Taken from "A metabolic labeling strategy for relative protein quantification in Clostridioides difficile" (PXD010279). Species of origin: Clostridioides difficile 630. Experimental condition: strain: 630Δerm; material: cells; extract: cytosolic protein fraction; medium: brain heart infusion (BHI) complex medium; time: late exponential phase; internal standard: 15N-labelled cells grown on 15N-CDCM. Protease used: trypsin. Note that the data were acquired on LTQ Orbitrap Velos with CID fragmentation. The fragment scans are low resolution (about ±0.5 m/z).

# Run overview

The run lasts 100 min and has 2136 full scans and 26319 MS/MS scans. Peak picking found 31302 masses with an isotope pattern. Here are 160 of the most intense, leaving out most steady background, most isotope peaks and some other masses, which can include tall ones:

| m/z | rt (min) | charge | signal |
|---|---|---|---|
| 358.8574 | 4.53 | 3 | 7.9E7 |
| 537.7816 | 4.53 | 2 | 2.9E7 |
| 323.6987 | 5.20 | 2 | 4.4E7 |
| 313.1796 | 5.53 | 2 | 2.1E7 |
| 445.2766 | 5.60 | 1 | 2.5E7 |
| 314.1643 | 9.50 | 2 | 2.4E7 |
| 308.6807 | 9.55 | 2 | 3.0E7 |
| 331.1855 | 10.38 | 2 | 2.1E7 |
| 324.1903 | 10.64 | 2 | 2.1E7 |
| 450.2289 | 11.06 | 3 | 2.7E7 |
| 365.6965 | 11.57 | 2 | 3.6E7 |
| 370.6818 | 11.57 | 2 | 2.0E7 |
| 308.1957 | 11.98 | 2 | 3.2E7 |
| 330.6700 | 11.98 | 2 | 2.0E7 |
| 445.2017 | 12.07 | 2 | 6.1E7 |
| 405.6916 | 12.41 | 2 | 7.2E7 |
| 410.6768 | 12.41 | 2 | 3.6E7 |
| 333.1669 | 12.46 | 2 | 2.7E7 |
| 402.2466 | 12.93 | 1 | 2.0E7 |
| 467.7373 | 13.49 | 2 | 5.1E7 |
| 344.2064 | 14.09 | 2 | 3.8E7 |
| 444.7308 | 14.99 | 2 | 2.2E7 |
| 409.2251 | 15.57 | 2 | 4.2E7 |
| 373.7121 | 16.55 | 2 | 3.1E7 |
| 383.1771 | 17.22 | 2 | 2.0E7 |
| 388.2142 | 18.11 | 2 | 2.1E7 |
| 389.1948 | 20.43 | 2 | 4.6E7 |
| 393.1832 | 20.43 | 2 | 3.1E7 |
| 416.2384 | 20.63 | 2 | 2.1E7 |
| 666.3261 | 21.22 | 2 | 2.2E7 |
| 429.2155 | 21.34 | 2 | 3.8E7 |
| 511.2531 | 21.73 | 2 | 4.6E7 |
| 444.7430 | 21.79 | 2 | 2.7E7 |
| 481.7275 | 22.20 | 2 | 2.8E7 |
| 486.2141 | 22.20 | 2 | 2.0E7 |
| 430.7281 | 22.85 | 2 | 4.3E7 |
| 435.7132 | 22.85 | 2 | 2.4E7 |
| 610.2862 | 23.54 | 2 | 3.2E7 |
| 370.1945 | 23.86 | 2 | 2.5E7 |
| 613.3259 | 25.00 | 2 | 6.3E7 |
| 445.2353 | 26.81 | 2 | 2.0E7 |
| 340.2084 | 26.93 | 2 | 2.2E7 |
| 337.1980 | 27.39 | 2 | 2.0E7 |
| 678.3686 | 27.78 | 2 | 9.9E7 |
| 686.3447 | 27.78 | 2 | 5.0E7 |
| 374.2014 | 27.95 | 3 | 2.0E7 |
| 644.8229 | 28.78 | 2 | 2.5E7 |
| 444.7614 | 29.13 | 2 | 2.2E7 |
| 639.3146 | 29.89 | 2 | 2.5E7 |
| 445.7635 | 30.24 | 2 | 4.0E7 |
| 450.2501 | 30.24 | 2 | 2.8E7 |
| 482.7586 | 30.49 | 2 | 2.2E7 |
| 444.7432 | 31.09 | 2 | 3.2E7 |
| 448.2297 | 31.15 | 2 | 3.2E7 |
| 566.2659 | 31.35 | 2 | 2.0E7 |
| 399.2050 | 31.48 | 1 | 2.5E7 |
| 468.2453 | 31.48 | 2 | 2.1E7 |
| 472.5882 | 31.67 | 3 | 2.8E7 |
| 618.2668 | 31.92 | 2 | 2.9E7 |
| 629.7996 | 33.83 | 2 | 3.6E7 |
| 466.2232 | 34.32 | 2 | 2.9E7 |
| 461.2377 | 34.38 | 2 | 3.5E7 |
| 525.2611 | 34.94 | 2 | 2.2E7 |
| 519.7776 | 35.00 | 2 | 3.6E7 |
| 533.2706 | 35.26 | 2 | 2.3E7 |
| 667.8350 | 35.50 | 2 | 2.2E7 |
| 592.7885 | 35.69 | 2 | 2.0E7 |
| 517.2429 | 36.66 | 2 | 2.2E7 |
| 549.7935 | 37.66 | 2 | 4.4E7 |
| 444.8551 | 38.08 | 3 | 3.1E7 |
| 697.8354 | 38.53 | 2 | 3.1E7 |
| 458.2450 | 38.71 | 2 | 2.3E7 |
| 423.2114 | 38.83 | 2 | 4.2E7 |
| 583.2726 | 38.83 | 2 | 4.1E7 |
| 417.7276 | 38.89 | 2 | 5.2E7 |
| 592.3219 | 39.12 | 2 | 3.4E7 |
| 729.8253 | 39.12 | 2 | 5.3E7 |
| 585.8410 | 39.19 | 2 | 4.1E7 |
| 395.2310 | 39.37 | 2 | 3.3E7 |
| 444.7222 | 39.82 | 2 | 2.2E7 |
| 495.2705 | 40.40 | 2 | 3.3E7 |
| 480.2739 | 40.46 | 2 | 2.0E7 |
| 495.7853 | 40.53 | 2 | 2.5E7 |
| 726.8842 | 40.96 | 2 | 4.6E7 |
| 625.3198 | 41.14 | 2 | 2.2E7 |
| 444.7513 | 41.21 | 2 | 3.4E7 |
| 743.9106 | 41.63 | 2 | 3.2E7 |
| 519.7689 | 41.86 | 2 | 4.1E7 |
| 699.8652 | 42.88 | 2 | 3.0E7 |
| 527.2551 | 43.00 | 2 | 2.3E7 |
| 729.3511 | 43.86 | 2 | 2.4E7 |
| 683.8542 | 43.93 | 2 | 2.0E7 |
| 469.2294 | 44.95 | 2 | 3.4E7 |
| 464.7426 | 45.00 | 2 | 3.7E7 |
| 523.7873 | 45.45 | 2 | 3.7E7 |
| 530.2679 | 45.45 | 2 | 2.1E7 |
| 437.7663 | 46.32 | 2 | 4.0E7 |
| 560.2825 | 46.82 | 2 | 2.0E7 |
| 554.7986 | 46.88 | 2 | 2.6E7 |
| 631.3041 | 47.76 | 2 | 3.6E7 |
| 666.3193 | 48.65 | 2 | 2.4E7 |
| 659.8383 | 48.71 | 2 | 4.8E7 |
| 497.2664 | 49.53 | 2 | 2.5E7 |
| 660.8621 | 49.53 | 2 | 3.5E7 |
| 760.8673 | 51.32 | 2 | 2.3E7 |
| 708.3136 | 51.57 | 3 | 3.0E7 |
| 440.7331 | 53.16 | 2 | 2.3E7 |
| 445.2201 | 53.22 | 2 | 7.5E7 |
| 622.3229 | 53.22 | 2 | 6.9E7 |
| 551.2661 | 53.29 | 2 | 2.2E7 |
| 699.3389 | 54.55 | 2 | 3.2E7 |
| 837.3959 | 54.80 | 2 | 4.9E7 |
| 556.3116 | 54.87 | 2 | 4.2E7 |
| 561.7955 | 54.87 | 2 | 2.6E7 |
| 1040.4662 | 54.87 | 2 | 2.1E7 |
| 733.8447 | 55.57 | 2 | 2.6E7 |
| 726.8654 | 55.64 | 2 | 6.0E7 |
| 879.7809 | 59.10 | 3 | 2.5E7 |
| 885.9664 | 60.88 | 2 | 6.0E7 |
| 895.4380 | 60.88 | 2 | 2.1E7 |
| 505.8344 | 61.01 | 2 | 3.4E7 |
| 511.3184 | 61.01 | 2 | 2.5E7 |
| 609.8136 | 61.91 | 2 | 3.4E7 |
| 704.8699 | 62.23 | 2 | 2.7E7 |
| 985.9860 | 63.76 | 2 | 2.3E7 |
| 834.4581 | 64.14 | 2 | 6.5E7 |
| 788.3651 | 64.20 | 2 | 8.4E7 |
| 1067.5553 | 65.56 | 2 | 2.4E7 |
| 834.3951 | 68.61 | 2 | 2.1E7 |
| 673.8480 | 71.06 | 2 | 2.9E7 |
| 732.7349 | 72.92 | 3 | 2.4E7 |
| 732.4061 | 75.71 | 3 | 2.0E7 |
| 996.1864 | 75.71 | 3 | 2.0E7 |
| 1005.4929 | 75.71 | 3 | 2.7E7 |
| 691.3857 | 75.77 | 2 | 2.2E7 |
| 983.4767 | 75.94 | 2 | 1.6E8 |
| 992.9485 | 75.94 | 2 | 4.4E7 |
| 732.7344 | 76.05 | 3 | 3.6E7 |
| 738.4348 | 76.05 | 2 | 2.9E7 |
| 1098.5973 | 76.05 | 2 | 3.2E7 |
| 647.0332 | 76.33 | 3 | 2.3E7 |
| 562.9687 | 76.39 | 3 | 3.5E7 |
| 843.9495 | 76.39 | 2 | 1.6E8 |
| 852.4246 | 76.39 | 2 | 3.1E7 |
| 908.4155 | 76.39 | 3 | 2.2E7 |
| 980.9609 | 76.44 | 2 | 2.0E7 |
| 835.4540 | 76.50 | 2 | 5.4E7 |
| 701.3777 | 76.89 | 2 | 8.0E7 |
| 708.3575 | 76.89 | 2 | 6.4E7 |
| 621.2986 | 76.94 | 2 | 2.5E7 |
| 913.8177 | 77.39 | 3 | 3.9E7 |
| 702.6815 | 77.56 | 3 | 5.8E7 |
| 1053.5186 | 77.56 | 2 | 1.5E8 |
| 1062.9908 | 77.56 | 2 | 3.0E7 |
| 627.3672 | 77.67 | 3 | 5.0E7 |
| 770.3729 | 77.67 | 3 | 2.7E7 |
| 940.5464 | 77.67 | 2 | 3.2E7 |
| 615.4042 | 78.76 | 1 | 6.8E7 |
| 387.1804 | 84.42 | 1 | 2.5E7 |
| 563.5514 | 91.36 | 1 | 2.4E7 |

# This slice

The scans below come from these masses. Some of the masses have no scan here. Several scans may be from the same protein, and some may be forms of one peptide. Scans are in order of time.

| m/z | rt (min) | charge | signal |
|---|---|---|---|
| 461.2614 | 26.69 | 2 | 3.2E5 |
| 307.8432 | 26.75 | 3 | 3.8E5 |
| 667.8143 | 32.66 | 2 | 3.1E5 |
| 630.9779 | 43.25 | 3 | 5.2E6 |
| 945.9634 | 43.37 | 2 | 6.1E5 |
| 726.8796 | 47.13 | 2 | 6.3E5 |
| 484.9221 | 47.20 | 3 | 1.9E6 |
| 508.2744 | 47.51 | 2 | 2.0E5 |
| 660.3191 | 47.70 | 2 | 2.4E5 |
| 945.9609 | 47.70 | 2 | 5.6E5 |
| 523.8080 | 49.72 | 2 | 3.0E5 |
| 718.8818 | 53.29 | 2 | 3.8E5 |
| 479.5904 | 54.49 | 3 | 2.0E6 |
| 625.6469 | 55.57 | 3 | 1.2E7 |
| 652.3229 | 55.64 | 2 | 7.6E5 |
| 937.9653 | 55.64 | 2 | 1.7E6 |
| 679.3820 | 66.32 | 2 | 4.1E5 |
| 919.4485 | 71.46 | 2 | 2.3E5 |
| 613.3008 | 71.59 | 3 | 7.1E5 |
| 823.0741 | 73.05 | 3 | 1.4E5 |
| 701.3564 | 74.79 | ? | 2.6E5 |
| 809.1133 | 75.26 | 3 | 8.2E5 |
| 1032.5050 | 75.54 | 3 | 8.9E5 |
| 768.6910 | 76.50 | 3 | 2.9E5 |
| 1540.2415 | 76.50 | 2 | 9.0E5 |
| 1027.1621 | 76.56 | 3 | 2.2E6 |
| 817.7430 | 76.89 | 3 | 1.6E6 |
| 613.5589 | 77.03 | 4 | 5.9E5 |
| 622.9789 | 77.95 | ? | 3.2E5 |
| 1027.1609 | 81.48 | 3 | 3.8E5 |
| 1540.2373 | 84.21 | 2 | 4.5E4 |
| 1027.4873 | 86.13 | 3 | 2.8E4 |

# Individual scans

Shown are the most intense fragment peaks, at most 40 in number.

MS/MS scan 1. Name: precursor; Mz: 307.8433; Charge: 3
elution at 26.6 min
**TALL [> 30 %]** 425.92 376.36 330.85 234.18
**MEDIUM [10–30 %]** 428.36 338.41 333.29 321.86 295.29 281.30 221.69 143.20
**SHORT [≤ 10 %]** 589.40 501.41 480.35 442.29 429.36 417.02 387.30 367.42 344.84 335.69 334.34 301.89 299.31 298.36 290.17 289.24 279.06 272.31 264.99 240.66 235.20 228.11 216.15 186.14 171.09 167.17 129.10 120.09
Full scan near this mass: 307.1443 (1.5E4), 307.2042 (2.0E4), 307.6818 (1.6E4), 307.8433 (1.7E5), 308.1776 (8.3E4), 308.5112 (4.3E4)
Fragment ions: 120.09 -> imm(F); 143.20 -> a(2); 167.17 -> y(3)++; 171.09 -> b(2); 216.15 -> y(2)-H2O; 221.69 -> b(4)++; 234.18 -> y(2); 240.66 -> y(4)++; 295.29 -> b(5)++; 298.36 -> y(5)++; 299.31 -> a(3); 333.29 -> y(3); 344.84 -> b(6)++; 376.36 -> y(6)++; 425.92 -> y(7)++; 442.29 -> b(4); 480.35 -> y(4); 589.40 -> b(5)
Matches:
* AVRDFVSK | 99%
From: Acyl-CoA dehydrogenase, short-chain specific (acdB, Q188I5)

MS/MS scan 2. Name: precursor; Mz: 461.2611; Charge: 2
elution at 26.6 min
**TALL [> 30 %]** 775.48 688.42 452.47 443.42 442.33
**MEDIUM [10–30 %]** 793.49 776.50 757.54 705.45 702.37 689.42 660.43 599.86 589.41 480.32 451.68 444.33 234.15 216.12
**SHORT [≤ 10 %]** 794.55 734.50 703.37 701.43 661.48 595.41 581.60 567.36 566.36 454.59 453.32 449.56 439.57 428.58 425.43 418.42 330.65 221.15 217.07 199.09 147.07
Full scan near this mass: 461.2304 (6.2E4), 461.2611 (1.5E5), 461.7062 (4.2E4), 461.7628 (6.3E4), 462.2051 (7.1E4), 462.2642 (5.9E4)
Same neutral mass as scan 1, in a different charge state and at about the same time. Recurring here: that scan's b(4), b(5), y(2) and y(4).
Fragment ions: 147.07 -> y(1); 216.12 -> y(2)-H2O; 234.15 -> y(2); 442.33 -> b(4); 452.47 -> precursor-H2O++; 480.32 -> y(4); 589.41 -> b(5); 595.41 -> y(5); 660.43 -> a(6); 688.42 -> b(6); 689.42 -> b(6) M+1; 734.50 -> y(6)-NH3; 757.54 -> b(7)-H2O; 775.48 -> b(7); 776.50 -> b(7) M+1
Matches:
* AVRDFVSK | 99%
From: Acyl-CoA dehydrogenase, short-chain specific (acdB, Q188I5)

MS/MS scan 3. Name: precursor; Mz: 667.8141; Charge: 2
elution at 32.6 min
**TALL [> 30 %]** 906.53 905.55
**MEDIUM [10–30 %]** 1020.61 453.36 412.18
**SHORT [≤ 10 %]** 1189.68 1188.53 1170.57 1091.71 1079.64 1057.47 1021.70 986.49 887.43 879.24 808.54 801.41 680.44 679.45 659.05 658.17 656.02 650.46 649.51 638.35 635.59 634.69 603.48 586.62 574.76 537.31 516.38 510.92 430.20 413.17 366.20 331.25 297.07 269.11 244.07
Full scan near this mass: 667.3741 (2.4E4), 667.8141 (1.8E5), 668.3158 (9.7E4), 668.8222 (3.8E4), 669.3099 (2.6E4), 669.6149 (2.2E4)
Fragment ions: 244.07 -> b(3); 297.07 -> b(4)-H2O; 331.25 -> y(3); 412.18 -> b(5)-H2O; 430.20 -> b(5); 453.36 -> y(8)++; 510.92 -> y(9)++; 516.38 -> y(5); 537.31 -> y(10)-H2O++; 574.76 -> y(11)++; 638.35 -> b(7)-H2O; 679.45 -> y(6); 680.44 -> y(6) M+1; 801.41 -> b(8)-H2O; 808.54 -> y(7); 905.55 -> y(8); 906.53 -> y(8) M+1; 986.49 -> b(10)-H2O; 1020.61 -> y(9); 1021.70 -> y(9) M+1; 1057.47 -> b(11)-H2O; 1170.57 -> b(12)-H2O; 1188.53 -> b(12); 1189.68 -> b(12) M+1
Matches:
* EGGADPEYNAALK | 99%
From: Probable transcriptional regulatory protein CD630_07950 (CD630_07950, Q189Y9)

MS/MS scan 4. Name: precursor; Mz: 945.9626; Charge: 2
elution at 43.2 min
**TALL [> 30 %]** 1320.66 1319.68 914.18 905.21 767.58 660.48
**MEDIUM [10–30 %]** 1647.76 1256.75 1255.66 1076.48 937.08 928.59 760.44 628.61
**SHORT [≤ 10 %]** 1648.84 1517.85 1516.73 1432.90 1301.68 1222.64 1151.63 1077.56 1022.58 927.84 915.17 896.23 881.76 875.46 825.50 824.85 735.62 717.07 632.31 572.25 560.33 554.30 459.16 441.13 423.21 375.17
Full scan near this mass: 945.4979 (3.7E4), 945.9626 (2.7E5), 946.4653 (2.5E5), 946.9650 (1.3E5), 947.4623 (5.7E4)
Fragment ions: 375.17 -> y(3); 441.13 -> b(4)-H2O; 459.16 -> b(4); 554.30 -> b(5)-H2O; 572.25 -> b(5); 632.31 -> y(6); 660.48 -> y(12)++; 717.07 -> y(13)++; 760.44 -> y(7); 767.58 -> y(14)++; 875.46 -> y(8); 937.08 -> precursor-H2O++; 1022.58 -> y(9); 1151.63 -> y(10); 1222.64 -> y(11); 1301.68 -> y(12)-H2O; 1319.68 -> y(12); 1320.66 -> y(12) M+1; 1432.90 -> y(13); 1516.73 -> b(14); 1517.85 -> b(14) M+1; 1647.76 -> b(15); 1648.84 -> y(15)
Matches:
* ELDTLPAEM[Oxidation]DKTGVMPK | 99%
From: Acyl-CoA dehydrogenase, short-chain specific (acdB, Q188I5)

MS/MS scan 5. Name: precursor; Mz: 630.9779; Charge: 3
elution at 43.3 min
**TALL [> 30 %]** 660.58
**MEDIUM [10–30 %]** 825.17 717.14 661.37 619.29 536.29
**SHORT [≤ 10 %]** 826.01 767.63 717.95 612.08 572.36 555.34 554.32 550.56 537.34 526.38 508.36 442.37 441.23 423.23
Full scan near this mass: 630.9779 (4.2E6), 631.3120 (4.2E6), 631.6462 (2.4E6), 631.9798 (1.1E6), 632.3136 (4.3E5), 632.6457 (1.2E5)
Fragment ions: 441.23 -> b(4)-H2O; 442.37 -> b(4)-H2O M+1; 554.32 -> b(5)-H2O; 555.34 -> b(5)-H2O M+1; 572.36 -> b(5); 660.58 -> y(12)++; 717.14 -> y(13)++; 767.63 -> y(14)++; 825.17 -> y(15)++
Matches:
* ELDTLPAEM[Oxidation]DKTGVMPK | 45%
* ELDTLPAEMDKTGVM[Oxidation]PK | 45%
The peaks do not settle the modification site.
From: Acyl-CoA dehydrogenase, short-chain specific (acdB, Q188I5)

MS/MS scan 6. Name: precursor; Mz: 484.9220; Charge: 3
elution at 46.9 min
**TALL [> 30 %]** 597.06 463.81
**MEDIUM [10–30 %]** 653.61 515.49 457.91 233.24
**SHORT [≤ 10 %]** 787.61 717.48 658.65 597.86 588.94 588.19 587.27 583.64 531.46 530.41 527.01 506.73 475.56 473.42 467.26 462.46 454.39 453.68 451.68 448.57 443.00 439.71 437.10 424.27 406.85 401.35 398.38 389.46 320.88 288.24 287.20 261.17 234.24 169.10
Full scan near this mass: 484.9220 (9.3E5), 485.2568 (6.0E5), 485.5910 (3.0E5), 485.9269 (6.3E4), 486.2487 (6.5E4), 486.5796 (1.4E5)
Fragment ions: 233.24 -> a(2); 261.17 -> b(2); 288.24 -> y(2); 401.35 -> y(3); 424.27 -> b(3); 462.46 -> b(7)++; 515.49 -> y(8)++; 527.01 -> b(8)++; 530.41 -> y(4); 531.46 -> y(4) M+1; 588.19 -> y(9)-H2O++ or y(9)-NH3++; 597.06 -> y(9)++; 653.61 -> y(10)++
Matches:
* M[Oxidation]LYNKEQELLR | 99%
From: Acyl-CoA dehydrogenase, short-chain specific (acdB, Q188I5)

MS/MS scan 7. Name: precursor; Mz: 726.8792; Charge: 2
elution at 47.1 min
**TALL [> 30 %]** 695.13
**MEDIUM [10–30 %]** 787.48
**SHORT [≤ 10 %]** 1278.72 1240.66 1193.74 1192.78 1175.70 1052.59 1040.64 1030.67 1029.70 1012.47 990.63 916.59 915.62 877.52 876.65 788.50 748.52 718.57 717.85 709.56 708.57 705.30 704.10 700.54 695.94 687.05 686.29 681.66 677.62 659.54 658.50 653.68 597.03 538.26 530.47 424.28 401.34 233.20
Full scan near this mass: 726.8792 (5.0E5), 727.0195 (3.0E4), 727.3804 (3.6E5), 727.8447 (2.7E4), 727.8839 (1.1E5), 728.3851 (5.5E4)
Same neutral mass as scan 6, in a different charge state and at about the same time. The peaks in common include scan 6's b(3), y(3), y(4), y(9)++ and y(10)++.
Fragment ions: 233.20 -> a(2); 401.34 -> y(3); 424.28 -> b(3); 530.47 -> y(4); 597.03 -> y(9)++; 653.68 -> y(10)++; 658.50 -> y(5); 659.54 -> y(5) M+1; 787.48 -> y(6); 788.50 -> y(6) M+1; 915.62 -> y(7); 916.59 -> y(7) M+1; 1029.70 -> y(8); 1030.67 -> y(8) M+1; 1052.59 -> b(8); 1175.70 -> y(9)-NH3; 1192.78 -> y(9); 1193.74 -> y(9) M+1; 1278.72 -> b(10)
Matches:
* M[Oxidation]LYNKEQELLR | 99%
From: Acyl-CoA dehydrogenase, short-chain specific (acdB, Q188I5)

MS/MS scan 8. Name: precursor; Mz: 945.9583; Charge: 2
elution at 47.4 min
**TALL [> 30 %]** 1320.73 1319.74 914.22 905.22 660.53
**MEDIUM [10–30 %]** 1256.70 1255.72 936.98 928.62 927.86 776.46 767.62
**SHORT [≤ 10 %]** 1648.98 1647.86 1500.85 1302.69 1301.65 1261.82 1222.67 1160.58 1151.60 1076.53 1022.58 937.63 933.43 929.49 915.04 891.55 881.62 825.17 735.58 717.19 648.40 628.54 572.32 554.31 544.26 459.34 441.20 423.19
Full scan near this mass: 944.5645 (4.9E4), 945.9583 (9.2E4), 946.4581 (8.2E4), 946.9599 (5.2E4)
The same precursor as scan 4, but 4 min later. A modification may sit on another residue here, which would move the fragments between the two sites. Shared peaks include that scan's b(15), y(9), y(10), y(11), y(12), y(12)++, y(13)++ and y(14)++.
Fragment ions: 441.20 -> b(4)-H2O; 459.34 -> b(4); 544.26 -> a(5); 554.31 -> b(5)-H2O; 572.32 -> b(5); 648.40 -> y(6); 660.53 -> y(12)++; 717.19 -> y(13)++; 767.62 -> y(14)++; 776.46 -> y(7); 825.17 -> y(15)++; 881.62 -> y(16)++; 891.55 -> y(8); 936.98 -> precursor-H2O++; 1022.58 -> y(9); 1151.60 -> y(10); 1222.67 -> y(11); 1301.65 -> y(12)-H2O; 1319.74 -> y(12); 1320.73 -> y(12) M+1; 1500.85 -> b(14); 1647.86 -> b(15)
Matches:
* ELDTLPAEMDKTGVM[Oxidation]PK | 99%
From: Acyl-CoA dehydrogenase, short-chain specific (acdB, Q188I5)

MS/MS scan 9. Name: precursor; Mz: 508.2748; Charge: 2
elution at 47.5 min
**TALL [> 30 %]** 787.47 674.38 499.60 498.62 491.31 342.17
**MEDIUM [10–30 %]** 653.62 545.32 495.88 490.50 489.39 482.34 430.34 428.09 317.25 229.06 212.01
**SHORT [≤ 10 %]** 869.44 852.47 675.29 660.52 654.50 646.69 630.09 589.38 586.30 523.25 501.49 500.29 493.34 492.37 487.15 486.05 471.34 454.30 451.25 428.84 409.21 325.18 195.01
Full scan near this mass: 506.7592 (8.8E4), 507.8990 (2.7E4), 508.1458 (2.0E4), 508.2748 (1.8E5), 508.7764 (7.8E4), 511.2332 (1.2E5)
Fragment ions: 212.01 -> b(2)-NH3; 229.06 -> b(2); 317.25 -> y(3); 325.18 -> b(3)-NH3; 342.17 -> b(3); 430.34 -> y(4); 451.25 -> y(8)++; 454.30 -> b(4)-NH3; 471.34 -> b(4); 499.60 -> precursor-H2O++; 545.32 -> y(5); 586.30 -> b(5); 674.38 -> y(6); 675.29 -> y(6) M+1; 787.47 -> y(7); 852.47 -> b(8)-NH3; 869.44 -> b(8)
Matches:
* NNLEDLGLK | 99%
From: Peptidase M20 domain-containing protein 2 (CD630_05280, Q188X2)

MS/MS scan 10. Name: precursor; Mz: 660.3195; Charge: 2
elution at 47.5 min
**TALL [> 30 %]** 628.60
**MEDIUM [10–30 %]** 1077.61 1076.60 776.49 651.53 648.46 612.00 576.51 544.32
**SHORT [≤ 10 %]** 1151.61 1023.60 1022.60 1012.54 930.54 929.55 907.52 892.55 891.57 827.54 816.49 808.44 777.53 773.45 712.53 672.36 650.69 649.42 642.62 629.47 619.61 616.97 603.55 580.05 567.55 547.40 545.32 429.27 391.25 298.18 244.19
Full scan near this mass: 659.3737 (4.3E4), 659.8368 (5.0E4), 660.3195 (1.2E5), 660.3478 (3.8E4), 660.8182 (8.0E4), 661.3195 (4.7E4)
Compared with scan 8, the neutral mass is about 571.28 Da lighter. The two peak together, so the shorter may have broken off the longer in the ion source. Recurring here: that scan's y(6), y(7), y(8), y(9) and y(10). Shifted by that mass: that scan's b(14) to 929.55 (b(9) here), b(15) to 1076.60 (b(10) here).
Fragment ions: 244.19 -> y(2); 298.18 -> b(3); 391.25 -> y(3); 429.27 -> b(4); 544.32 -> b(5); 545.32 -> b(5) M+1; 547.40 -> y(5); 576.51 -> y(10)++; 612.00 -> y(11)++; 648.46 -> y(6); 649.42 -> y(6) M+1; 651.53 -> precursor-H2O++; 672.36 -> b(6); 773.45 -> b(7); 776.49 -> y(7); 777.53 -> y(7) M+1; 891.57 -> y(8); 892.55 -> y(8) M+1; 929.55 -> b(9); 930.54 -> b(9) M+1; 1022.60 -> y(9); 1023.60 -> y(9) M+1; 1076.60 -> b(10); 1151.61 -> y(10)
Matches:
* PAEMDKTGVM[Oxidation]PK | 99%
From: Acyl-CoA dehydrogenase, short-chain specific (acdB, Q188I5)

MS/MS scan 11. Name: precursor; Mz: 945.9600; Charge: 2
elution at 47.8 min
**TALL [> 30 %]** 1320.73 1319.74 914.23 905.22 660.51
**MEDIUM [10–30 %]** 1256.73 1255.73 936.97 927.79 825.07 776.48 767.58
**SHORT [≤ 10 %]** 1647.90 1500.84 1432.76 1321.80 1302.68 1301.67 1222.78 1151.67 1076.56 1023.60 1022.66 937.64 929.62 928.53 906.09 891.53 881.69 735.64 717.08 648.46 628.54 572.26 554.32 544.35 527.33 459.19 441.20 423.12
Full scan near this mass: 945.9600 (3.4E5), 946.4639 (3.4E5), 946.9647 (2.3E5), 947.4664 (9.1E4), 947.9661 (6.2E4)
Same precursor as scan 8 and at about the same time. Recurring here: that scan's y(10), y(11), y(12), y(12)++, y(13)++, y(14)++, y(15)++ and y(16)++.
Fragment ions: 441.20 -> b(4)-H2O; 459.19 -> b(4); 544.35 -> a(5); 554.32 -> b(5)-H2O; 572.26 -> b(5); 648.46 -> y(6); 660.51 -> y(12)++; 717.08 -> y(13)++; 767.58 -> y(14)++; 776.48 -> y(7); 825.07 -> y(15)++; 881.69 -> y(16)++; 891.53 -> y(8); 936.97 -> precursor-H2O++; 1022.66 -> y(9); 1023.60 -> y(9) M+1; 1151.67 -> y(10); 1222.78 -> y(11); 1301.67 -> y(12)-H2O; 1319.74 -> y(12); 1320.73 -> y(12) M+1; 1432.76 -> y(13); 1500.84 -> b(14); 1647.90 -> b(15)
Matches:
* ELDTLPAEMDKTGVM[Oxidation]PK | 99%
From: Acyl-CoA dehydrogenase, short-chain specific (acdB, Q188I5)

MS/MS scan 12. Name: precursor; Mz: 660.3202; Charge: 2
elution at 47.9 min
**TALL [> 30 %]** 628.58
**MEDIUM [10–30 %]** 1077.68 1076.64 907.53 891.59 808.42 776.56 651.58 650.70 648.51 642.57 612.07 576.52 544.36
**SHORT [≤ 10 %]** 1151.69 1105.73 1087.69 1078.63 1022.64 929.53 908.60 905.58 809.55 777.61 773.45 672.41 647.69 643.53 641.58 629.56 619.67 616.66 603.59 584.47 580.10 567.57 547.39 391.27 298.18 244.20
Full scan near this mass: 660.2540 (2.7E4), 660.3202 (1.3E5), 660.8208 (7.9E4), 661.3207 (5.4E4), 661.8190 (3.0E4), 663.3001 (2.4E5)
Same precursor as scan 10 and at about the same time. Shared peaks include scan 10's y(5), y(6), y(7), y(8), y(9), y(10), y(10)++ and y(11)++.
Fragment ions: 244.20 -> y(2); 298.18 -> b(3); 391.27 -> y(3); 544.36 -> b(5); 547.39 -> y(5); 576.52 -> y(10)++; 612.07 -> y(11)++; 648.51 -> y(6); 651.58 -> precursor-H2O++; 672.41 -> b(6); 773.45 -> b(7); 776.56 -> y(7); 777.61 -> y(7) M+1; 891.59 -> y(8); 929.53 -> b(9); 1022.64 -> y(9); 1076.64 -> b(10); 1151.69 -> y(10)
Matches:
* PAEMDKTGVM[Oxidation]PK | 99%
From: Acyl-CoA dehydrogenase, short-chain specific (acdB, Q188I5)

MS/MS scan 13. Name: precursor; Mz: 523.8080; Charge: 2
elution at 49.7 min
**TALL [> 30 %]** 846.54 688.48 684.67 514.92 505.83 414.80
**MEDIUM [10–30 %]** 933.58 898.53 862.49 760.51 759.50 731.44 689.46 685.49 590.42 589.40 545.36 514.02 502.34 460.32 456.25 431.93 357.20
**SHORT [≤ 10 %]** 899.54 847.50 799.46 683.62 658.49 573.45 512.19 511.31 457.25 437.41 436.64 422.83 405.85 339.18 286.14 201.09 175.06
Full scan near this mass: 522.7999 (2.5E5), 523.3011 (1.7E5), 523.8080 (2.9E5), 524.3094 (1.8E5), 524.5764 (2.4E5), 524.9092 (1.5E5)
Fragment ions: 201.09 -> b(2); 414.80 -> y(8)-H2O++; 502.34 -> b(5); 514.92 -> precursor-H2O++; 545.36 -> y(5); 658.49 -> y(6); 759.50 -> y(7); 760.51 -> y(7) M+1; 846.54 -> y(8); 847.50 -> y(8) M+1; 933.58 -> y(9)
Matches:
* ISSTLIDGLK | 99%
From: ATP-dependent RNA helicase (CD630_21060, Q188H5)

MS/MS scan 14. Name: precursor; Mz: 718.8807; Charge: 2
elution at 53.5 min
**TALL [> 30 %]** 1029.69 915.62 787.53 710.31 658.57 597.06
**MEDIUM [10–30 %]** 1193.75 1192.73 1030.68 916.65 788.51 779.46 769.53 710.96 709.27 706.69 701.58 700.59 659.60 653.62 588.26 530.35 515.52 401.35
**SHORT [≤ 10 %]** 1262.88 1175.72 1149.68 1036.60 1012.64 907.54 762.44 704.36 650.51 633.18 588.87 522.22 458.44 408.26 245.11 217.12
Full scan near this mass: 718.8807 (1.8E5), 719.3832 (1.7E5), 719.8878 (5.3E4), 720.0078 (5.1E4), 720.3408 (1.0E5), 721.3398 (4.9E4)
Against scan 7, the neutral mass is about 16.00 Da lighter. Shared peaks include that scan's y(4), y(5), y(6), y(7), y(8), y(9), y(9)++ and y(10)++. Moved by the same mass: that scan's b(3) to 408.26, b(8) to 1036.60, b(10) to 1262.88.
Fragment ions: 217.12 -> a(2); 245.11 -> b(2); 401.35 -> y(3); 408.26 -> b(3); 458.44 -> y(7)++; 515.52 -> y(8)++; 522.22 -> b(4); 530.35 -> y(4); 597.06 -> y(9)++; 650.51 -> b(5); 653.62 -> y(10)++; 658.57 -> y(5); 659.60 -> y(5) M+1; 710.31 -> precursor-H2O++; 762.44 -> b(6)-NH3; 769.53 -> y(6)-H2O; 779.46 -> b(6); 787.53 -> y(6); 788.51 -> y(6) M+1; 907.54 -> b(7); 915.62 -> y(7); 916.65 -> y(7) M+1; 1012.64 -> y(8)-NH3; 1029.69 -> y(8); 1030.68 -> y(8) M+1; 1036.60 -> b(8); 1149.68 -> b(9); 1175.72 -> y(9)-NH3; 1192.73 -> y(9); 1193.75 -> y(9) M+1; 1262.88 -> b(10)
Matches:
* MLYNKEQELLR | 99%
From: Acyl-CoA dehydrogenase, short-chain specific (acdB, Q188I5)

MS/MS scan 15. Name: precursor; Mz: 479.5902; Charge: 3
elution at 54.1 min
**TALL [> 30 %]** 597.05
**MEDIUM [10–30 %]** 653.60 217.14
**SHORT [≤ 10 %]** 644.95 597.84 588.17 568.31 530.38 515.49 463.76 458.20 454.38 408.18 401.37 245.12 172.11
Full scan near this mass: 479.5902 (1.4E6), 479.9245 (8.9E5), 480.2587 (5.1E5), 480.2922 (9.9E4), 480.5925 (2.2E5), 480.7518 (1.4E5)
Same neutral mass as scan 14, in a different charge state. Recurring here: scan 14's b(2), b(3), y(8)++, y(9)++ and y(10)++.
Fragment ions: 217.14 -> a(2); 245.12 -> b(2); 408.18 -> b(3); 515.49 -> y(8)++; 597.05 -> y(9)++; 653.60 -> y(10)++
Matches:
* MLYNKEQELLR | 99%
From: Acyl-CoA dehydrogenase, short-chain specific (acdB, Q188I5)

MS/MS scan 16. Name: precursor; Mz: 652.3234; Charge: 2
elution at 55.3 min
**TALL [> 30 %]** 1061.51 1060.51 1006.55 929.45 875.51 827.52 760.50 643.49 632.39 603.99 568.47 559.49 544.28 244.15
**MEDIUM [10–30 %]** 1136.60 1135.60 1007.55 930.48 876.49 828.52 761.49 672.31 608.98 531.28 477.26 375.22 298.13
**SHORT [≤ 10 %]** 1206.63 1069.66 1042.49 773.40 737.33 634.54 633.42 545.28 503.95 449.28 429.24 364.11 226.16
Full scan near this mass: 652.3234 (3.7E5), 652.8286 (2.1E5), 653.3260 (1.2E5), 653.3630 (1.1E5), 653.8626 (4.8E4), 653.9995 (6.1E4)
Against scan 10, this peptide measures about 15.99 Da lighter. Shared peaks include scan 10's b(3), b(4), b(5), b(6), b(7), b(9) and y(2). Moved by the same mass: scan 10's b(10) to 1060.51, y(3) to 375.22, y(5) to 531.28, y(6) to 632.39, y(7) to 760.50.
Fragment ions: 226.16 -> y(2)-H2O; 244.15 -> y(2); 298.13 -> b(3); 375.22 -> y(3); 429.24 -> b(4); 503.95 -> y(9)++; 531.28 -> y(5); 544.28 -> b(5); 545.28 -> b(5) M+1; 568.47 -> y(10)++; 603.99 -> y(11)++; 632.39 -> y(6); 633.42 -> y(6) M+1; 643.49 -> precursor-H2O++; 672.31 -> b(6); 760.50 -> y(7); 761.49 -> y(7) M+1; 773.40 -> b(7); 875.51 -> y(8); 876.49 -> y(8) M+1; 929.45 -> b(9); 930.48 -> b(9) M+1; 1006.55 -> y(9); 1007.55 -> y(9) M+1; 1042.49 -> b(10)-H2O; 1060.51 -> b(10); 1061.51 -> b(10) M+1; 1135.60 -> y(10); 1136.60 -> y(10) M+1; 1206.63 -> y(11)
Matches:
* PAEMDKTGVMPK | 99%
From: Acyl-CoA dehydrogenase, short-chain specific (acdB, Q188I5)

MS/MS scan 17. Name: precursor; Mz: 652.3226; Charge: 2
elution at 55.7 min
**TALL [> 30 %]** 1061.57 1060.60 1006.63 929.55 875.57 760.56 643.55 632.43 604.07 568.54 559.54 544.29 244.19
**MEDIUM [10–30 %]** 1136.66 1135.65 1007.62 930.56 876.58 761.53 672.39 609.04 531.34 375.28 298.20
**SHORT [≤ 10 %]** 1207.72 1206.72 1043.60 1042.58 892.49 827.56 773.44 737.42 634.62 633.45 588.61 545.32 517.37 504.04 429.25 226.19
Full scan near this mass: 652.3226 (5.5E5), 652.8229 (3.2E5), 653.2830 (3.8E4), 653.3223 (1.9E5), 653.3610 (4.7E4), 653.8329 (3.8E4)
The same precursor as scan 16 and at about the same time. Shared peaks include that scan's y(7), y(8), y(9), y(9)++, y(10), y(10)++, y(11) and y(11)++.
Fragment ions: 226.19 -> y(2)-H2O; 244.19 -> y(2); 298.20 -> b(3); 375.28 -> y(3); 429.25 -> b(4); 504.04 -> y(9)++; 531.34 -> y(5); 544.29 -> b(5); 545.32 -> b(5) M+1; 559.54 -> y(10)-H2O++; 568.54 -> y(10)++; 604.07 -> y(11)++; 632.43 -> y(6); 633.45 -> y(6) M+1; 643.55 -> precursor-H2O++; 672.39 -> b(6); 760.56 -> y(7); 761.53 -> y(7) M+1; 773.44 -> b(7); 875.57 -> y(8); 876.58 -> y(8) M+1; 929.55 -> b(9); 930.56 -> b(9) M+1; 1006.63 -> y(9); 1007.62 -> y(9) M+1; 1042.58 -> b(10)-H2O; 1060.60 -> b(10); 1061.57 -> b(10) M+1; 1135.65 -> y(10); 1136.66 -> y(10) M+1; 1206.72 -> y(11); 1207.72 -> y(11) M+1
Matches:
* PAEMDKTGVMPK | 99%
From: Acyl-CoA dehydrogenase, short-chain specific (acdB, Q188I5)

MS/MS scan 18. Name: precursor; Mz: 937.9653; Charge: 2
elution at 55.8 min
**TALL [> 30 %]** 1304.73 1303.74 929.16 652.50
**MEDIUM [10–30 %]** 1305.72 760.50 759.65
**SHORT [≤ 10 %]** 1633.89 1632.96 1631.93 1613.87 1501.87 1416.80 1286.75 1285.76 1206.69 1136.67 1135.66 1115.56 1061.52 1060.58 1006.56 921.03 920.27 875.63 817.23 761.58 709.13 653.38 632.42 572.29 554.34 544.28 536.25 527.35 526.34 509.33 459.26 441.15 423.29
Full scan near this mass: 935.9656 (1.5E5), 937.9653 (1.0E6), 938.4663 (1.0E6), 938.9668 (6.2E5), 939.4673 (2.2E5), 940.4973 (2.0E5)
Against scan 8, this peptide measures about 15.99 Da lighter. Recurring here: scan 8's b(4) and b(5). Shifted by that mass: scan 8's b(15) to 1631.93, y(6) to 632.42, y(7) to 760.50, y(8) to 875.63, y(9) to 1006.56.
Fragment ions: 441.15 -> b(4)-H2O; 459.26 -> b(4); 544.28 -> a(5); 554.34 -> b(5)-H2O; 572.29 -> b(5); 632.42 -> y(6); 652.50 -> y(12)++; 709.13 -> y(13)++; 759.65 -> y(14)++; 760.50 -> y(7); 761.58 -> y(7) M+1; 817.23 -> y(15)++; 875.63 -> y(8); 929.16 -> precursor-H2O++; 1006.56 -> y(9); 1115.56 -> b(10); 1135.66 -> y(10); 1136.67 -> y(10) M+1; 1206.69 -> y(11); 1285.76 -> y(12)-H2O; 1303.74 -> y(12); 1304.73 -> y(12) M+1; 1416.80 -> y(13); 1613.87 -> b(15)-H2O; 1631.93 -> b(15)
Matches:
* ELDTLPAEMDKTGVMPK | 99%
From: Acyl-CoA dehydrogenase, short-chain specific (acdB, Q188I5)

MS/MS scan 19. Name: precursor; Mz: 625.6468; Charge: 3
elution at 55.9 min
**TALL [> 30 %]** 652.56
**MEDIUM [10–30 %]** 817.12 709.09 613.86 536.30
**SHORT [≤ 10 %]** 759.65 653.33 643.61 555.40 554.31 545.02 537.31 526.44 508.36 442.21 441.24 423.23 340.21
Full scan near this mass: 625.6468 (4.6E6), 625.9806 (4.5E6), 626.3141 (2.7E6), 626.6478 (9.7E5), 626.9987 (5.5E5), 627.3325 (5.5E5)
The same neutral mass as scan 18, at another charge and at about the same time. Shared peaks include that scan's y(12)++, y(13)++, y(14)++ and y(15)++.
Fragment ions: 441.24 -> b(4)-H2O; 442.21 -> b(4)-H2O M+1; 554.31 -> b(5)-H2O; 555.40 -> b(5)-H2O M+1; 652.56 -> y(12)++; 709.09 -> y(13)++; 759.65 -> y(14)++; 817.12 -> y(15)++
Matches:
* ELDTLPAEMDKTGVMPK | 90%
From: Acyl-CoA dehydrogenase, short-chain specific (acdB, Q188I5)

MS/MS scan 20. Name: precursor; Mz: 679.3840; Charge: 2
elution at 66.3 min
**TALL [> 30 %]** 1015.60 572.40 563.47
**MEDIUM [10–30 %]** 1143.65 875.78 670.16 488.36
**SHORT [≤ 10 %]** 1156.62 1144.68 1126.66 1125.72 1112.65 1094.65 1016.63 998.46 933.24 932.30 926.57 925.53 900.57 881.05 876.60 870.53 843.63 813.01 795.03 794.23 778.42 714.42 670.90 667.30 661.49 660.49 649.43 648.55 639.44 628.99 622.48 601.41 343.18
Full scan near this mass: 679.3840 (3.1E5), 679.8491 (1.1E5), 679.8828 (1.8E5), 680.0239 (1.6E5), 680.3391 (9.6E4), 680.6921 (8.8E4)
Fragment ions: 343.18 -> b(3); 488.36 -> y(4); 563.47 -> y(10)-H2O++; 572.40 -> y(10)++; 601.41 -> y(5); 628.99 -> y(11)++; 670.16 -> precursor-H2O++; 714.42 -> y(6); 843.63 -> y(7); 870.53 -> b(8); 900.57 -> y(8); 1015.60 -> y(9); 1016.63 -> y(9) M+1; 1125.72 -> y(10)-H2O; 1126.66 -> y(10)-NH3; 1143.65 -> y(10); 1144.68 -> y(10) M+1
Matches:
* TLQN[Deamidated]GELIDIIK | 99%
From: ATP-dependent RNA helicase (CD630_21060, Q188H5)

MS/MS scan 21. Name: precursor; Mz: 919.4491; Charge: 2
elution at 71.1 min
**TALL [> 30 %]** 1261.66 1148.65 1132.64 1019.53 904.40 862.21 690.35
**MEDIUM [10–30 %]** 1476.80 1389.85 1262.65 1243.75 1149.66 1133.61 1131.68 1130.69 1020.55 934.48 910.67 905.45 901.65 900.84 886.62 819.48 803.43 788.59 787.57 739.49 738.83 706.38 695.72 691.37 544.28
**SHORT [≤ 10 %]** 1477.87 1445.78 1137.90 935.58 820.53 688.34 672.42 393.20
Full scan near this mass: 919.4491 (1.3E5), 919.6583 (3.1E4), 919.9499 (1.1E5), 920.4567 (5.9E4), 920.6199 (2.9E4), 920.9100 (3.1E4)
Fragment ions: 393.20 -> y(3); 672.42 -> y(6)-H2O; 688.34 -> b(6)-H2O; 690.35 -> y(6); 691.37 -> y(6) M+1; 695.72 -> y(12)++; 706.38 -> b(6); 738.83 -> y(13)++; 803.43 -> y(7); 819.48 -> b(7); 820.53 -> b(7) M+1; 862.21 -> y(15)++; 904.40 -> y(8); 905.45 -> y(8) M+1; 910.67 -> precursor-H2O++; 934.48 -> b(8); 935.58 -> b(8) M+1; 1019.53 -> y(9); 1020.55 -> y(9) M+1; 1130.69 -> b(10)-H2O; 1131.68 -> b(10)-H2O M+1; 1132.64 -> y(10); 1133.61 -> y(10) M+1; 1148.65 -> b(10); 1149.66 -> b(10) M+1; 1261.66 -> y(11); 1262.65 -> y(11) M+1; 1389.85 -> y(12); 1445.78 -> b(13); 1476.80 -> y(13); 1477.87 -> y(13) M+1
Matches:
* DFVSKELDTLPAEMDK | 99%
From: Acyl-CoA dehydrogenase, short-chain specific (acdB, Q188I5)

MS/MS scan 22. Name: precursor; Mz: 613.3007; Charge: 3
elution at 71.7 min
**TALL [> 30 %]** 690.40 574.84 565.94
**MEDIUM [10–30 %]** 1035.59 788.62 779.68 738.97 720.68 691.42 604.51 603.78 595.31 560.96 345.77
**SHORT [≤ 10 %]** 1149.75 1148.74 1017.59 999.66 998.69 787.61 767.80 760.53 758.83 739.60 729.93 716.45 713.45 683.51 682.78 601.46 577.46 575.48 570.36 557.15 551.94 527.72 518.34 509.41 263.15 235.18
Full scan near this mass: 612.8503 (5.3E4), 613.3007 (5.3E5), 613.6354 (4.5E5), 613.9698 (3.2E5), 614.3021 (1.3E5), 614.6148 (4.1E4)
The same neutral mass as scan 21, in a different charge state. The peaks in common include scan 21's b(10), y(6) and y(13)++.
Fragment ions: 235.18 -> a(2); 263.15 -> b(2); 345.77 -> y(6)++; 509.41 -> b(9)-H2O++; 518.34 -> b(9)++; 565.94 -> b(10)-H2O++; 574.84 -> b(10)++; 577.46 -> b(5); 690.40 -> y(6); 691.42 -> y(6) M+1; 729.93 -> y(13)-H2O++; 738.97 -> y(13)++; 788.62 -> y(14)++; 1017.59 -> b(9)-H2O; 1035.59 -> b(9); 1148.74 -> b(10); 1149.75 -> b(10) M+1
Matches:
* DFVSKELDTLPAEMDK | 90%
From: Acyl-CoA dehydrogenase, short-chain specific (acdB, Q188I5)

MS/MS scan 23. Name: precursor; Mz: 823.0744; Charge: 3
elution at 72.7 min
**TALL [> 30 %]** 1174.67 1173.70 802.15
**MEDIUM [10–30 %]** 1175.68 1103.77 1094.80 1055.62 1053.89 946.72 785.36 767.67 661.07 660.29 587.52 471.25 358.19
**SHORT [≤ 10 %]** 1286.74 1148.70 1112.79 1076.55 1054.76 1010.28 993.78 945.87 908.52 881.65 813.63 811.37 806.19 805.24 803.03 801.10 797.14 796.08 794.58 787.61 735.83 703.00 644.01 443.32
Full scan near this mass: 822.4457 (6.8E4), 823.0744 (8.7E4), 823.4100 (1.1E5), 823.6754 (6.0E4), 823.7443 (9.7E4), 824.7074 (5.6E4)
Against scan 4, the neutral mass is about 576.29 Da heavier. Recurring here: scan 4's y(12)++ and y(14)++. Shifted by that mass: scan 4's b(5) to 1148.70 (b(10) here).
Fragment ions: 358.19 -> y(3)-NH3; 660.29 -> y(12)++; 703.00 -> y(19)+++; 735.83 -> y(20)+++; 767.67 -> y(14)++; 881.65 -> y(16)++; 945.87 -> y(17)++; 1010.28 -> y(18)++; 1053.89 -> y(19)++; 1112.79 -> b(20)++; 1148.70 -> b(10)
Matches:
* DFVSKELDTLPAEM[Oxidation]DKTGVMPK | 65%
* DFVSKELDTLPAEMDKTGVM[Oxidation]PK | 20%
The peaks do not settle the modification site.
From: Acyl-CoA dehydrogenase, short-chain specific (acdB, Q188I5)

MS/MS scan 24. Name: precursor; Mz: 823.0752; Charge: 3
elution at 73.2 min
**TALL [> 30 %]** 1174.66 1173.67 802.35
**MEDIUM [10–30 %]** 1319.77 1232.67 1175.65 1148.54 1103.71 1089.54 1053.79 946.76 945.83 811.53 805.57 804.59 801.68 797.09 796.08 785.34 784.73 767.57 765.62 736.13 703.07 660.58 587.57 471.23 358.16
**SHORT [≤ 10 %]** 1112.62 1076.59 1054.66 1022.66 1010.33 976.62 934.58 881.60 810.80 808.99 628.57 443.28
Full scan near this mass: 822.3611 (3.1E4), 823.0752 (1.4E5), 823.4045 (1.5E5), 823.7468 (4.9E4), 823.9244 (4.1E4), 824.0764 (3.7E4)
Against scan 4, this peptide measures about 576.29 Da heavier. The peaks in common include scan 4's y(9), y(12), y(12)++ and y(14)++. Moved by the same mass: scan 4's b(5) to 1148.54 (b(10) here).
Fragment ions: 358.16 -> y(3)-NH3; 660.58 -> y(12)++; 703.07 -> y(19)+++; 767.57 -> y(14)++; 797.09 -> b(14)++; 802.35 -> b(7)-NH3; 881.60 -> y(16)++; 934.58 -> b(8); 945.83 -> y(17)++; 1010.33 -> y(18)++; 1022.66 -> y(9); 1053.79 -> y(19)++; 1112.62 -> b(20)++; 1148.54 -> b(10); 1319.77 -> y(12)
Matches:
* DFVSKELDTLPAEM[Oxidation]DKTGVMPK | 55%
* DFVSKELDTLPAEMDKTGVM[Oxidation]PK | 35%
The peaks do not settle the modification site.
From: Acyl-CoA dehydrogenase, short-chain specific (acdB, Q188I5)

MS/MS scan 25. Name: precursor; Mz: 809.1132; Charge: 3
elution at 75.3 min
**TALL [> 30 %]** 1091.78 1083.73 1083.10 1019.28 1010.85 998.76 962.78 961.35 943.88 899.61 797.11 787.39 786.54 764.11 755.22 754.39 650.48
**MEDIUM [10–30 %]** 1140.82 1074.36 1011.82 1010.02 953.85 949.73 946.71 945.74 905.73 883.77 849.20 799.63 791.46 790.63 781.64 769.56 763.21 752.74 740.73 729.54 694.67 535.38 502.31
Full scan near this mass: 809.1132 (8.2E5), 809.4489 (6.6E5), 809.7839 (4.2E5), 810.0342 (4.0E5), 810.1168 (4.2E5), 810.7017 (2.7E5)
Fragment ions: 502.31 -> y(4); 729.54 -> y(6); 764.11 -> b(14)++; 786.54 -> y(7); 787.39 -> y(7) M+1; 849.20 -> b(16)++; 899.61 -> y(8); 953.85 -> b(18)-H2O++; 962.78 -> b(18)++; 998.76 -> y(9); 1019.28 -> b(19)++; 1074.36 -> b(20)-H2O++; 1083.10 -> b(20)++
Matches:
* KQDITSPTEVQSLVIGNIIQNK | 90%
From: ATP-dependent RNA helicase (CD630_21060, Q188H5)

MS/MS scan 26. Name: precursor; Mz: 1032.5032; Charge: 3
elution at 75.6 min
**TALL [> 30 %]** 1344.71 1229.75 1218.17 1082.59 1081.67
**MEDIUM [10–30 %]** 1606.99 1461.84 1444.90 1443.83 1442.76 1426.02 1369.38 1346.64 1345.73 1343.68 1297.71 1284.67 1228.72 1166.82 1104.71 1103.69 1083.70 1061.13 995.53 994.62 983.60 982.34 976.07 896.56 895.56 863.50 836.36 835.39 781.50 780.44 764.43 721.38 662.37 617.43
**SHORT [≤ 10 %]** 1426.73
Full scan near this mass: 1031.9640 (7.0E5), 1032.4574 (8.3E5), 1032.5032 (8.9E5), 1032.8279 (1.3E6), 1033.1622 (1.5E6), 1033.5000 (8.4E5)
Fragment ions: 617.43 -> y(5); 662.37 -> b(6); 764.43 -> y(6); 780.44 -> y(13)++; 863.50 -> y(7); 1166.82 -> b(23)++; 1297.71 -> y(11); 1369.38 -> b(26)++; 1426.02 -> b(27)++
Matches:
* FISSNIPEEYGGGGAGYVSYAIVM[Oxidation]EEIAR | 90%
From: Acyl-CoA dehydrogenase, short-chain specific (acdB, Q188I5)

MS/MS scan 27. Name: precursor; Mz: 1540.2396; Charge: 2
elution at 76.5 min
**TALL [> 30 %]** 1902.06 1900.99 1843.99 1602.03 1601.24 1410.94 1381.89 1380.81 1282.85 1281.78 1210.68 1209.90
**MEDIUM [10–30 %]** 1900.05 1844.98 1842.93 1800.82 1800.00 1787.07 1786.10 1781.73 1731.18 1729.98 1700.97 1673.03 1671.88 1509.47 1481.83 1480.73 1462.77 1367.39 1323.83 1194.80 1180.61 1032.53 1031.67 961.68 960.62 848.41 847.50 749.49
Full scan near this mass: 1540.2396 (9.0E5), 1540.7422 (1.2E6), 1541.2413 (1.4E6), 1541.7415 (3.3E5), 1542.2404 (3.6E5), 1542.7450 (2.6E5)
Fragment ions: 847.50 -> y(7); 848.41 -> y(7) M+1; 960.62 -> y(8); 1031.67 -> y(9); 1180.61 -> b(10); 1194.80 -> y(10); 1209.90 -> y(23)++; 1281.78 -> y(11); 1380.81 -> y(12); 1462.77 -> b(15)-NH3; 1671.88 -> y(15); 1673.03 -> y(15) M+1; 1786.10 -> y(17); 1842.93 -> y(18); 1900.05 -> y(19)
Matches:
* FISSNIPEEYGGGGAGYVSYAIVMEEIAR | 90%
From: Acyl-CoA dehydrogenase, short-chain specific (acdB, Q188I5)

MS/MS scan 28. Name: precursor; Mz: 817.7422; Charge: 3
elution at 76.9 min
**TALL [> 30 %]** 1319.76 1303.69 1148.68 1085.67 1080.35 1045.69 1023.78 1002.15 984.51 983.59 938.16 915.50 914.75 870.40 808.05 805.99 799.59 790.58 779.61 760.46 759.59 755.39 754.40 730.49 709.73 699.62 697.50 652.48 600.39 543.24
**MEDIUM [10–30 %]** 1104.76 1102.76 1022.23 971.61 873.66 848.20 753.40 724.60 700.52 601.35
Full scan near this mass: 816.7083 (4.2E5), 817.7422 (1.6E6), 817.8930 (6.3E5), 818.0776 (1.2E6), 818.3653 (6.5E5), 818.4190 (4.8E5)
Relative to scan 18, this peptide measures about 576.29 Da heavier. Shared peaks include that scan's y(12), y(12)++ and y(14)++. Moved by the same mass: scan 18's b(5) to 1148.68 (b(10) here).
Fragment ions: 652.48 -> y(12)++; 697.50 -> y(19)+++; 724.60 -> y(20)-H2O+++; 759.59 -> y(14)++; 779.61 -> y(21)+++; 873.66 -> y(16)++; 938.16 -> y(17)++; 1002.15 -> y(18)++; 1045.69 -> y(19)++; 1104.76 -> b(20)++; 1148.68 -> b(10); 1303.69 -> y(12)
Matches:
* DFVSKELDTLPAEMDKTGVMPK | 90%
From: Acyl-CoA dehydrogenase, short-chain specific (acdB, Q188I5)

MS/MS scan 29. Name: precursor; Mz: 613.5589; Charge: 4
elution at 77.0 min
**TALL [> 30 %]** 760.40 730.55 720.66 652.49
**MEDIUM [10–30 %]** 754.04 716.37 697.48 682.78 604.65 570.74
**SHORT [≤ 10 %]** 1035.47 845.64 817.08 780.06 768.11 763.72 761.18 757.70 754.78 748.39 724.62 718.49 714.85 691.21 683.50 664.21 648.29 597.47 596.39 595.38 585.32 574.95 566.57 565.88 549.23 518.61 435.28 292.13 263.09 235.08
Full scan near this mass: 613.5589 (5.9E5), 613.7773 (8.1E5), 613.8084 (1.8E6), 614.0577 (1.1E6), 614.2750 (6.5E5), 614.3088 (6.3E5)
Compared with scan 18, this peptide measures about 576.29 Da heavier. Recurring here: that scan's y(7), y(12)++ and y(15)++. Moved by the same mass: that scan's b(4) to 1035.47 (b(9) here).
Fragment ions: 235.08 -> a(2); 263.09 -> b(2); 565.88 -> b(10)-H2O++; 574.95 -> b(10)++; 652.49 -> y(12)++; 697.48 -> y(19)+++; 724.62 -> y(20)-H2O+++; 730.55 -> y(20)+++; 760.40 -> y(7); 780.06 -> b(14)-H2O++; 817.08 -> y(15)++; 1035.47 -> b(9)
Matches:
* DFVSKELDTLPAEMDKTGVMPK | 90%
From: Acyl-CoA dehydrogenase, short-chain specific (acdB, Q188I5)

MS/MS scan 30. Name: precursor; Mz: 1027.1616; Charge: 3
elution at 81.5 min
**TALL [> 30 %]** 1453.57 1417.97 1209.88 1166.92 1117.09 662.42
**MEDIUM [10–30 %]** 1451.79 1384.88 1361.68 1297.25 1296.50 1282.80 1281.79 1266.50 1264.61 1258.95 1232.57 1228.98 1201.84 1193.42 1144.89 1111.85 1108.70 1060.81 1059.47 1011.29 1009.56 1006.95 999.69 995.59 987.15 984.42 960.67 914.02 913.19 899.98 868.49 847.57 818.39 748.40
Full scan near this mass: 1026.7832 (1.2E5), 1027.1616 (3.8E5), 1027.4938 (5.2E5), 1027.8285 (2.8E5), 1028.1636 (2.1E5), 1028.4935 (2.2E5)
The same neutral mass as scan 27, at another charge, but 5 min later. Recurring here: that scan's y(7), y(8), y(11) and y(23)++.
Fragment ions: 662.42 -> b(6); 748.40 -> y(6); 847.57 -> y(7); 899.98 -> b(18)++; 913.19 -> y(18)-H2O++; 960.67 -> y(8); 999.69 -> b(9)-H2O; 1060.81 -> b(21)++; 1117.09 -> b(22)++; 1166.92 -> b(23)++; 1209.88 -> y(23)++; 1266.50 -> y(24)++; 1281.79 -> y(11); 1282.80 -> y(11) M+1; 1417.97 -> b(27)++; 1453.57 -> b(28)++
Matches:
* FISSNIPEEYGGGGAGYVSYAIVMEEIAR | 60%
From: Acyl-CoA dehydrogenase, short-chain specific (acdB, Q188I5), if the peptide is right

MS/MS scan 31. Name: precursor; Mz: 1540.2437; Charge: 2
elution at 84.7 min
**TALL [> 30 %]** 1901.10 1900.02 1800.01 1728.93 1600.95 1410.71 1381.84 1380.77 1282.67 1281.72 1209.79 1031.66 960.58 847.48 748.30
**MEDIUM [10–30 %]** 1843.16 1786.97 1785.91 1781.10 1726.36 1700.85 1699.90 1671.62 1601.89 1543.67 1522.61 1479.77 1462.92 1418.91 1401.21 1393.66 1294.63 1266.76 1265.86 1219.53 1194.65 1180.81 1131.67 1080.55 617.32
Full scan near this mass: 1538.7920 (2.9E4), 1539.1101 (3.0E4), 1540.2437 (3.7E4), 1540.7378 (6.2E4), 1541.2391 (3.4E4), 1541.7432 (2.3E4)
The same precursor as scan 27, but 8 min later. The peaks in common include that scan's y(9), y(10), y(11), y(12), y(17), y(18), y(19) and y(23)++.
Fragment ions: 617.32 -> y(5); 748.30 -> y(6); 847.48 -> y(7); 960.58 -> y(8); 1031.66 -> y(9); 1180.81 -> b(10); 1194.65 -> y(10); 1209.79 -> y(23)++; 1219.53 -> b(11)-H2O; 1281.72 -> y(11); 1282.67 -> y(11) M+1; 1294.63 -> b(12); 1380.77 -> y(12); 1381.84 -> y(12) M+1; 1401.21 -> y(27)-H2O++; 1479.77 -> b(15); 1543.67 -> y(13); 1600.95 -> y(14); 1601.89 -> y(14) M+1; 1699.90 -> b(17); 1728.93 -> y(16); 1785.91 -> y(17); 1786.97 -> y(17) M+1; 1843.16 -> y(18); 1900.02 -> y(19); 1901.10 -> y(19) M+1
Matches:
* FISSNIPEEYGGGGAGYVSYAIVMEEIAR | 99%
From: Acyl-CoA dehydrogenase, short-chain specific (acdB, Q188I5)

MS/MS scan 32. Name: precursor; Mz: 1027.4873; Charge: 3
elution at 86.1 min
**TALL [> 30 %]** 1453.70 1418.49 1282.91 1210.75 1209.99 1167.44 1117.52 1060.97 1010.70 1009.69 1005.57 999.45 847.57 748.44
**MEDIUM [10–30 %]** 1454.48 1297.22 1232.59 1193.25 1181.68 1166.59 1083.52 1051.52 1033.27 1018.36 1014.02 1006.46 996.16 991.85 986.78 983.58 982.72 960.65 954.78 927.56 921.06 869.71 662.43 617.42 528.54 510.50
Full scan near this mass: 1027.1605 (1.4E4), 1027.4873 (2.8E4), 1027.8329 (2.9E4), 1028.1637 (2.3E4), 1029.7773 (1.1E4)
Fragment ions: 617.42 -> y(5); 748.44 -> y(6); 847.57 -> y(7); 960.65 -> y(8); 1018.36 -> b(9); 1060.97 -> b(21)++; 1117.52 -> b(22)++; 1167.44 -> b(23)++; 1181.68 -> b(10); 1209.99 -> y(23)++; 1232.59 -> b(24)++; 1297.22 -> b(25)++; 1418.49 -> b(27)++; 1453.70 -> b(28)++
Matches:
* FISSN[Deamidated]IPEEYGGGGAGYVSYAIVMEEIAR | 25%
From: Acyl-CoA dehydrogenase, short-chain specific (acdB, Q188I5), if the peptide is right

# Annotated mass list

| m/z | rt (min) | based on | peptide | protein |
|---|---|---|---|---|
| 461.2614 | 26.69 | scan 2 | AVRDFVSK | acdB |
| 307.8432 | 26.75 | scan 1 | AVRDFVSK | acdB |
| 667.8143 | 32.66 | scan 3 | EGGADPEYNAALK | CD630_07950 |
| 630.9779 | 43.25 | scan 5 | ELDTLPAEM[Oxidation]DKTGVMPK (site uncertain) | acdB |
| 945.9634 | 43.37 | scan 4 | ELDTLPAEM[Oxidation]DKTGVMPK | acdB |
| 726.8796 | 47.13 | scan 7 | M[Oxidation]LYNKEQELLR | acdB |
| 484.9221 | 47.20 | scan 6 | M[Oxidation]LYNKEQELLR | acdB |
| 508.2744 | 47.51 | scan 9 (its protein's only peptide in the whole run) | NNLEDLGLK | Peptidase M20 domain-containing protein 2 (Q188X2) (rests on one peptide) |
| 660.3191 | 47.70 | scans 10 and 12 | PAEMDKTGVM[Oxidation]PK | acdB |
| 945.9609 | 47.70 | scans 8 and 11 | ELDTLPAEMDKTGVM[Oxidation]PK | acdB |
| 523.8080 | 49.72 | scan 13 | ISSTLIDGLK | ATP-dependent RNA helicase (Q188H5) |
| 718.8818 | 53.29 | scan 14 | MLYNKEQELLR | acdB |
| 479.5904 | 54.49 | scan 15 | MLYNKEQELLR | acdB |
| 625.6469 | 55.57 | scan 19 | ELDTLPAEMDKTGVMPK | acdB |
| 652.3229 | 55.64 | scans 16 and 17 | PAEMDKTGVMPK | acdB |
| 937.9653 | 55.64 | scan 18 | ELDTLPAEMDKTGVMPK | acdB |
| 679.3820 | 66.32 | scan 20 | TLQN[Deamidated]GELIDIIK | ATP-dependent RNA helicase (Q188H5) |
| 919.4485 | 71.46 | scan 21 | DFVSKELDTLPAEMDK | acdB |
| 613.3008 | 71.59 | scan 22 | DFVSKELDTLPAEMDK | acdB |
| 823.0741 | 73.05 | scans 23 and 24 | DFVSKELDTLPAEM[Oxidation]DKTGVMPK (site uncertain) | acdB |
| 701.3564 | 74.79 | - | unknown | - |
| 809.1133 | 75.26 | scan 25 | KQDITSPTEVQSLVIGNIIQNK | ATP-dependent RNA helicase (Q188H5) |
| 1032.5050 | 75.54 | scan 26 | FISSNIPEEYGGGGAGYVSYAIVM[Oxidation]EEIAR | acdB |
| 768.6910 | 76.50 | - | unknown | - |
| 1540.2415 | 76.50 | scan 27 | FISSNIPEEYGGGGAGYVSYAIVMEEIAR | acdB |
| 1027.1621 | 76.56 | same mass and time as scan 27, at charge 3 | FISSNIPEEYGGGGAGYVSYAIVMEEIAR | acdB |
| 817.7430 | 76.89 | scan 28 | DFVSKELDTLPAEMDKTGVMPK | acdB |
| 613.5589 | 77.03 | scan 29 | DFVSKELDTLPAEMDKTGVMPK | acdB |
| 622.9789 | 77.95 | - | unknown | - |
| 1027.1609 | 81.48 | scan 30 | FISSNIPEEYGGGGAGYVSYAIVMEEIAR (uncertain) | acdB, if the peptide is right |
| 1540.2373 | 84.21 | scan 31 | FISSNIPEEYGGGGAGYVSYAIVMEEIAR | acdB |
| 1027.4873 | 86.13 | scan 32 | FISSN[Deamidated]IPEEYGGGGAGYVSYAIVMEEIAR (only a guess) | acdB, if the peptide is right |

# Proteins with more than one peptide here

- Scans 1, 2, 4, 5, 6, 7, 8, 10, 11, 12, 14, 15, 16, 17, 18, 19, 21, 22, 23, 24, 26, 27, 28, 29 and 31: 7 peptides of Acyl-CoA dehydrogenase, short-chain specific (acdB, Q188I5). These scans cover residues 1-11, 13-37 and 48-76 of its 377 residues. Scans 30 and 32 may belong here too.
- Scans 13, 20 and 25: 3 peptides of ATP-dependent RNA helicase (CD630_21060, Q188H5). These scans cover residues 9-40 and 370-381 of its 381 residues.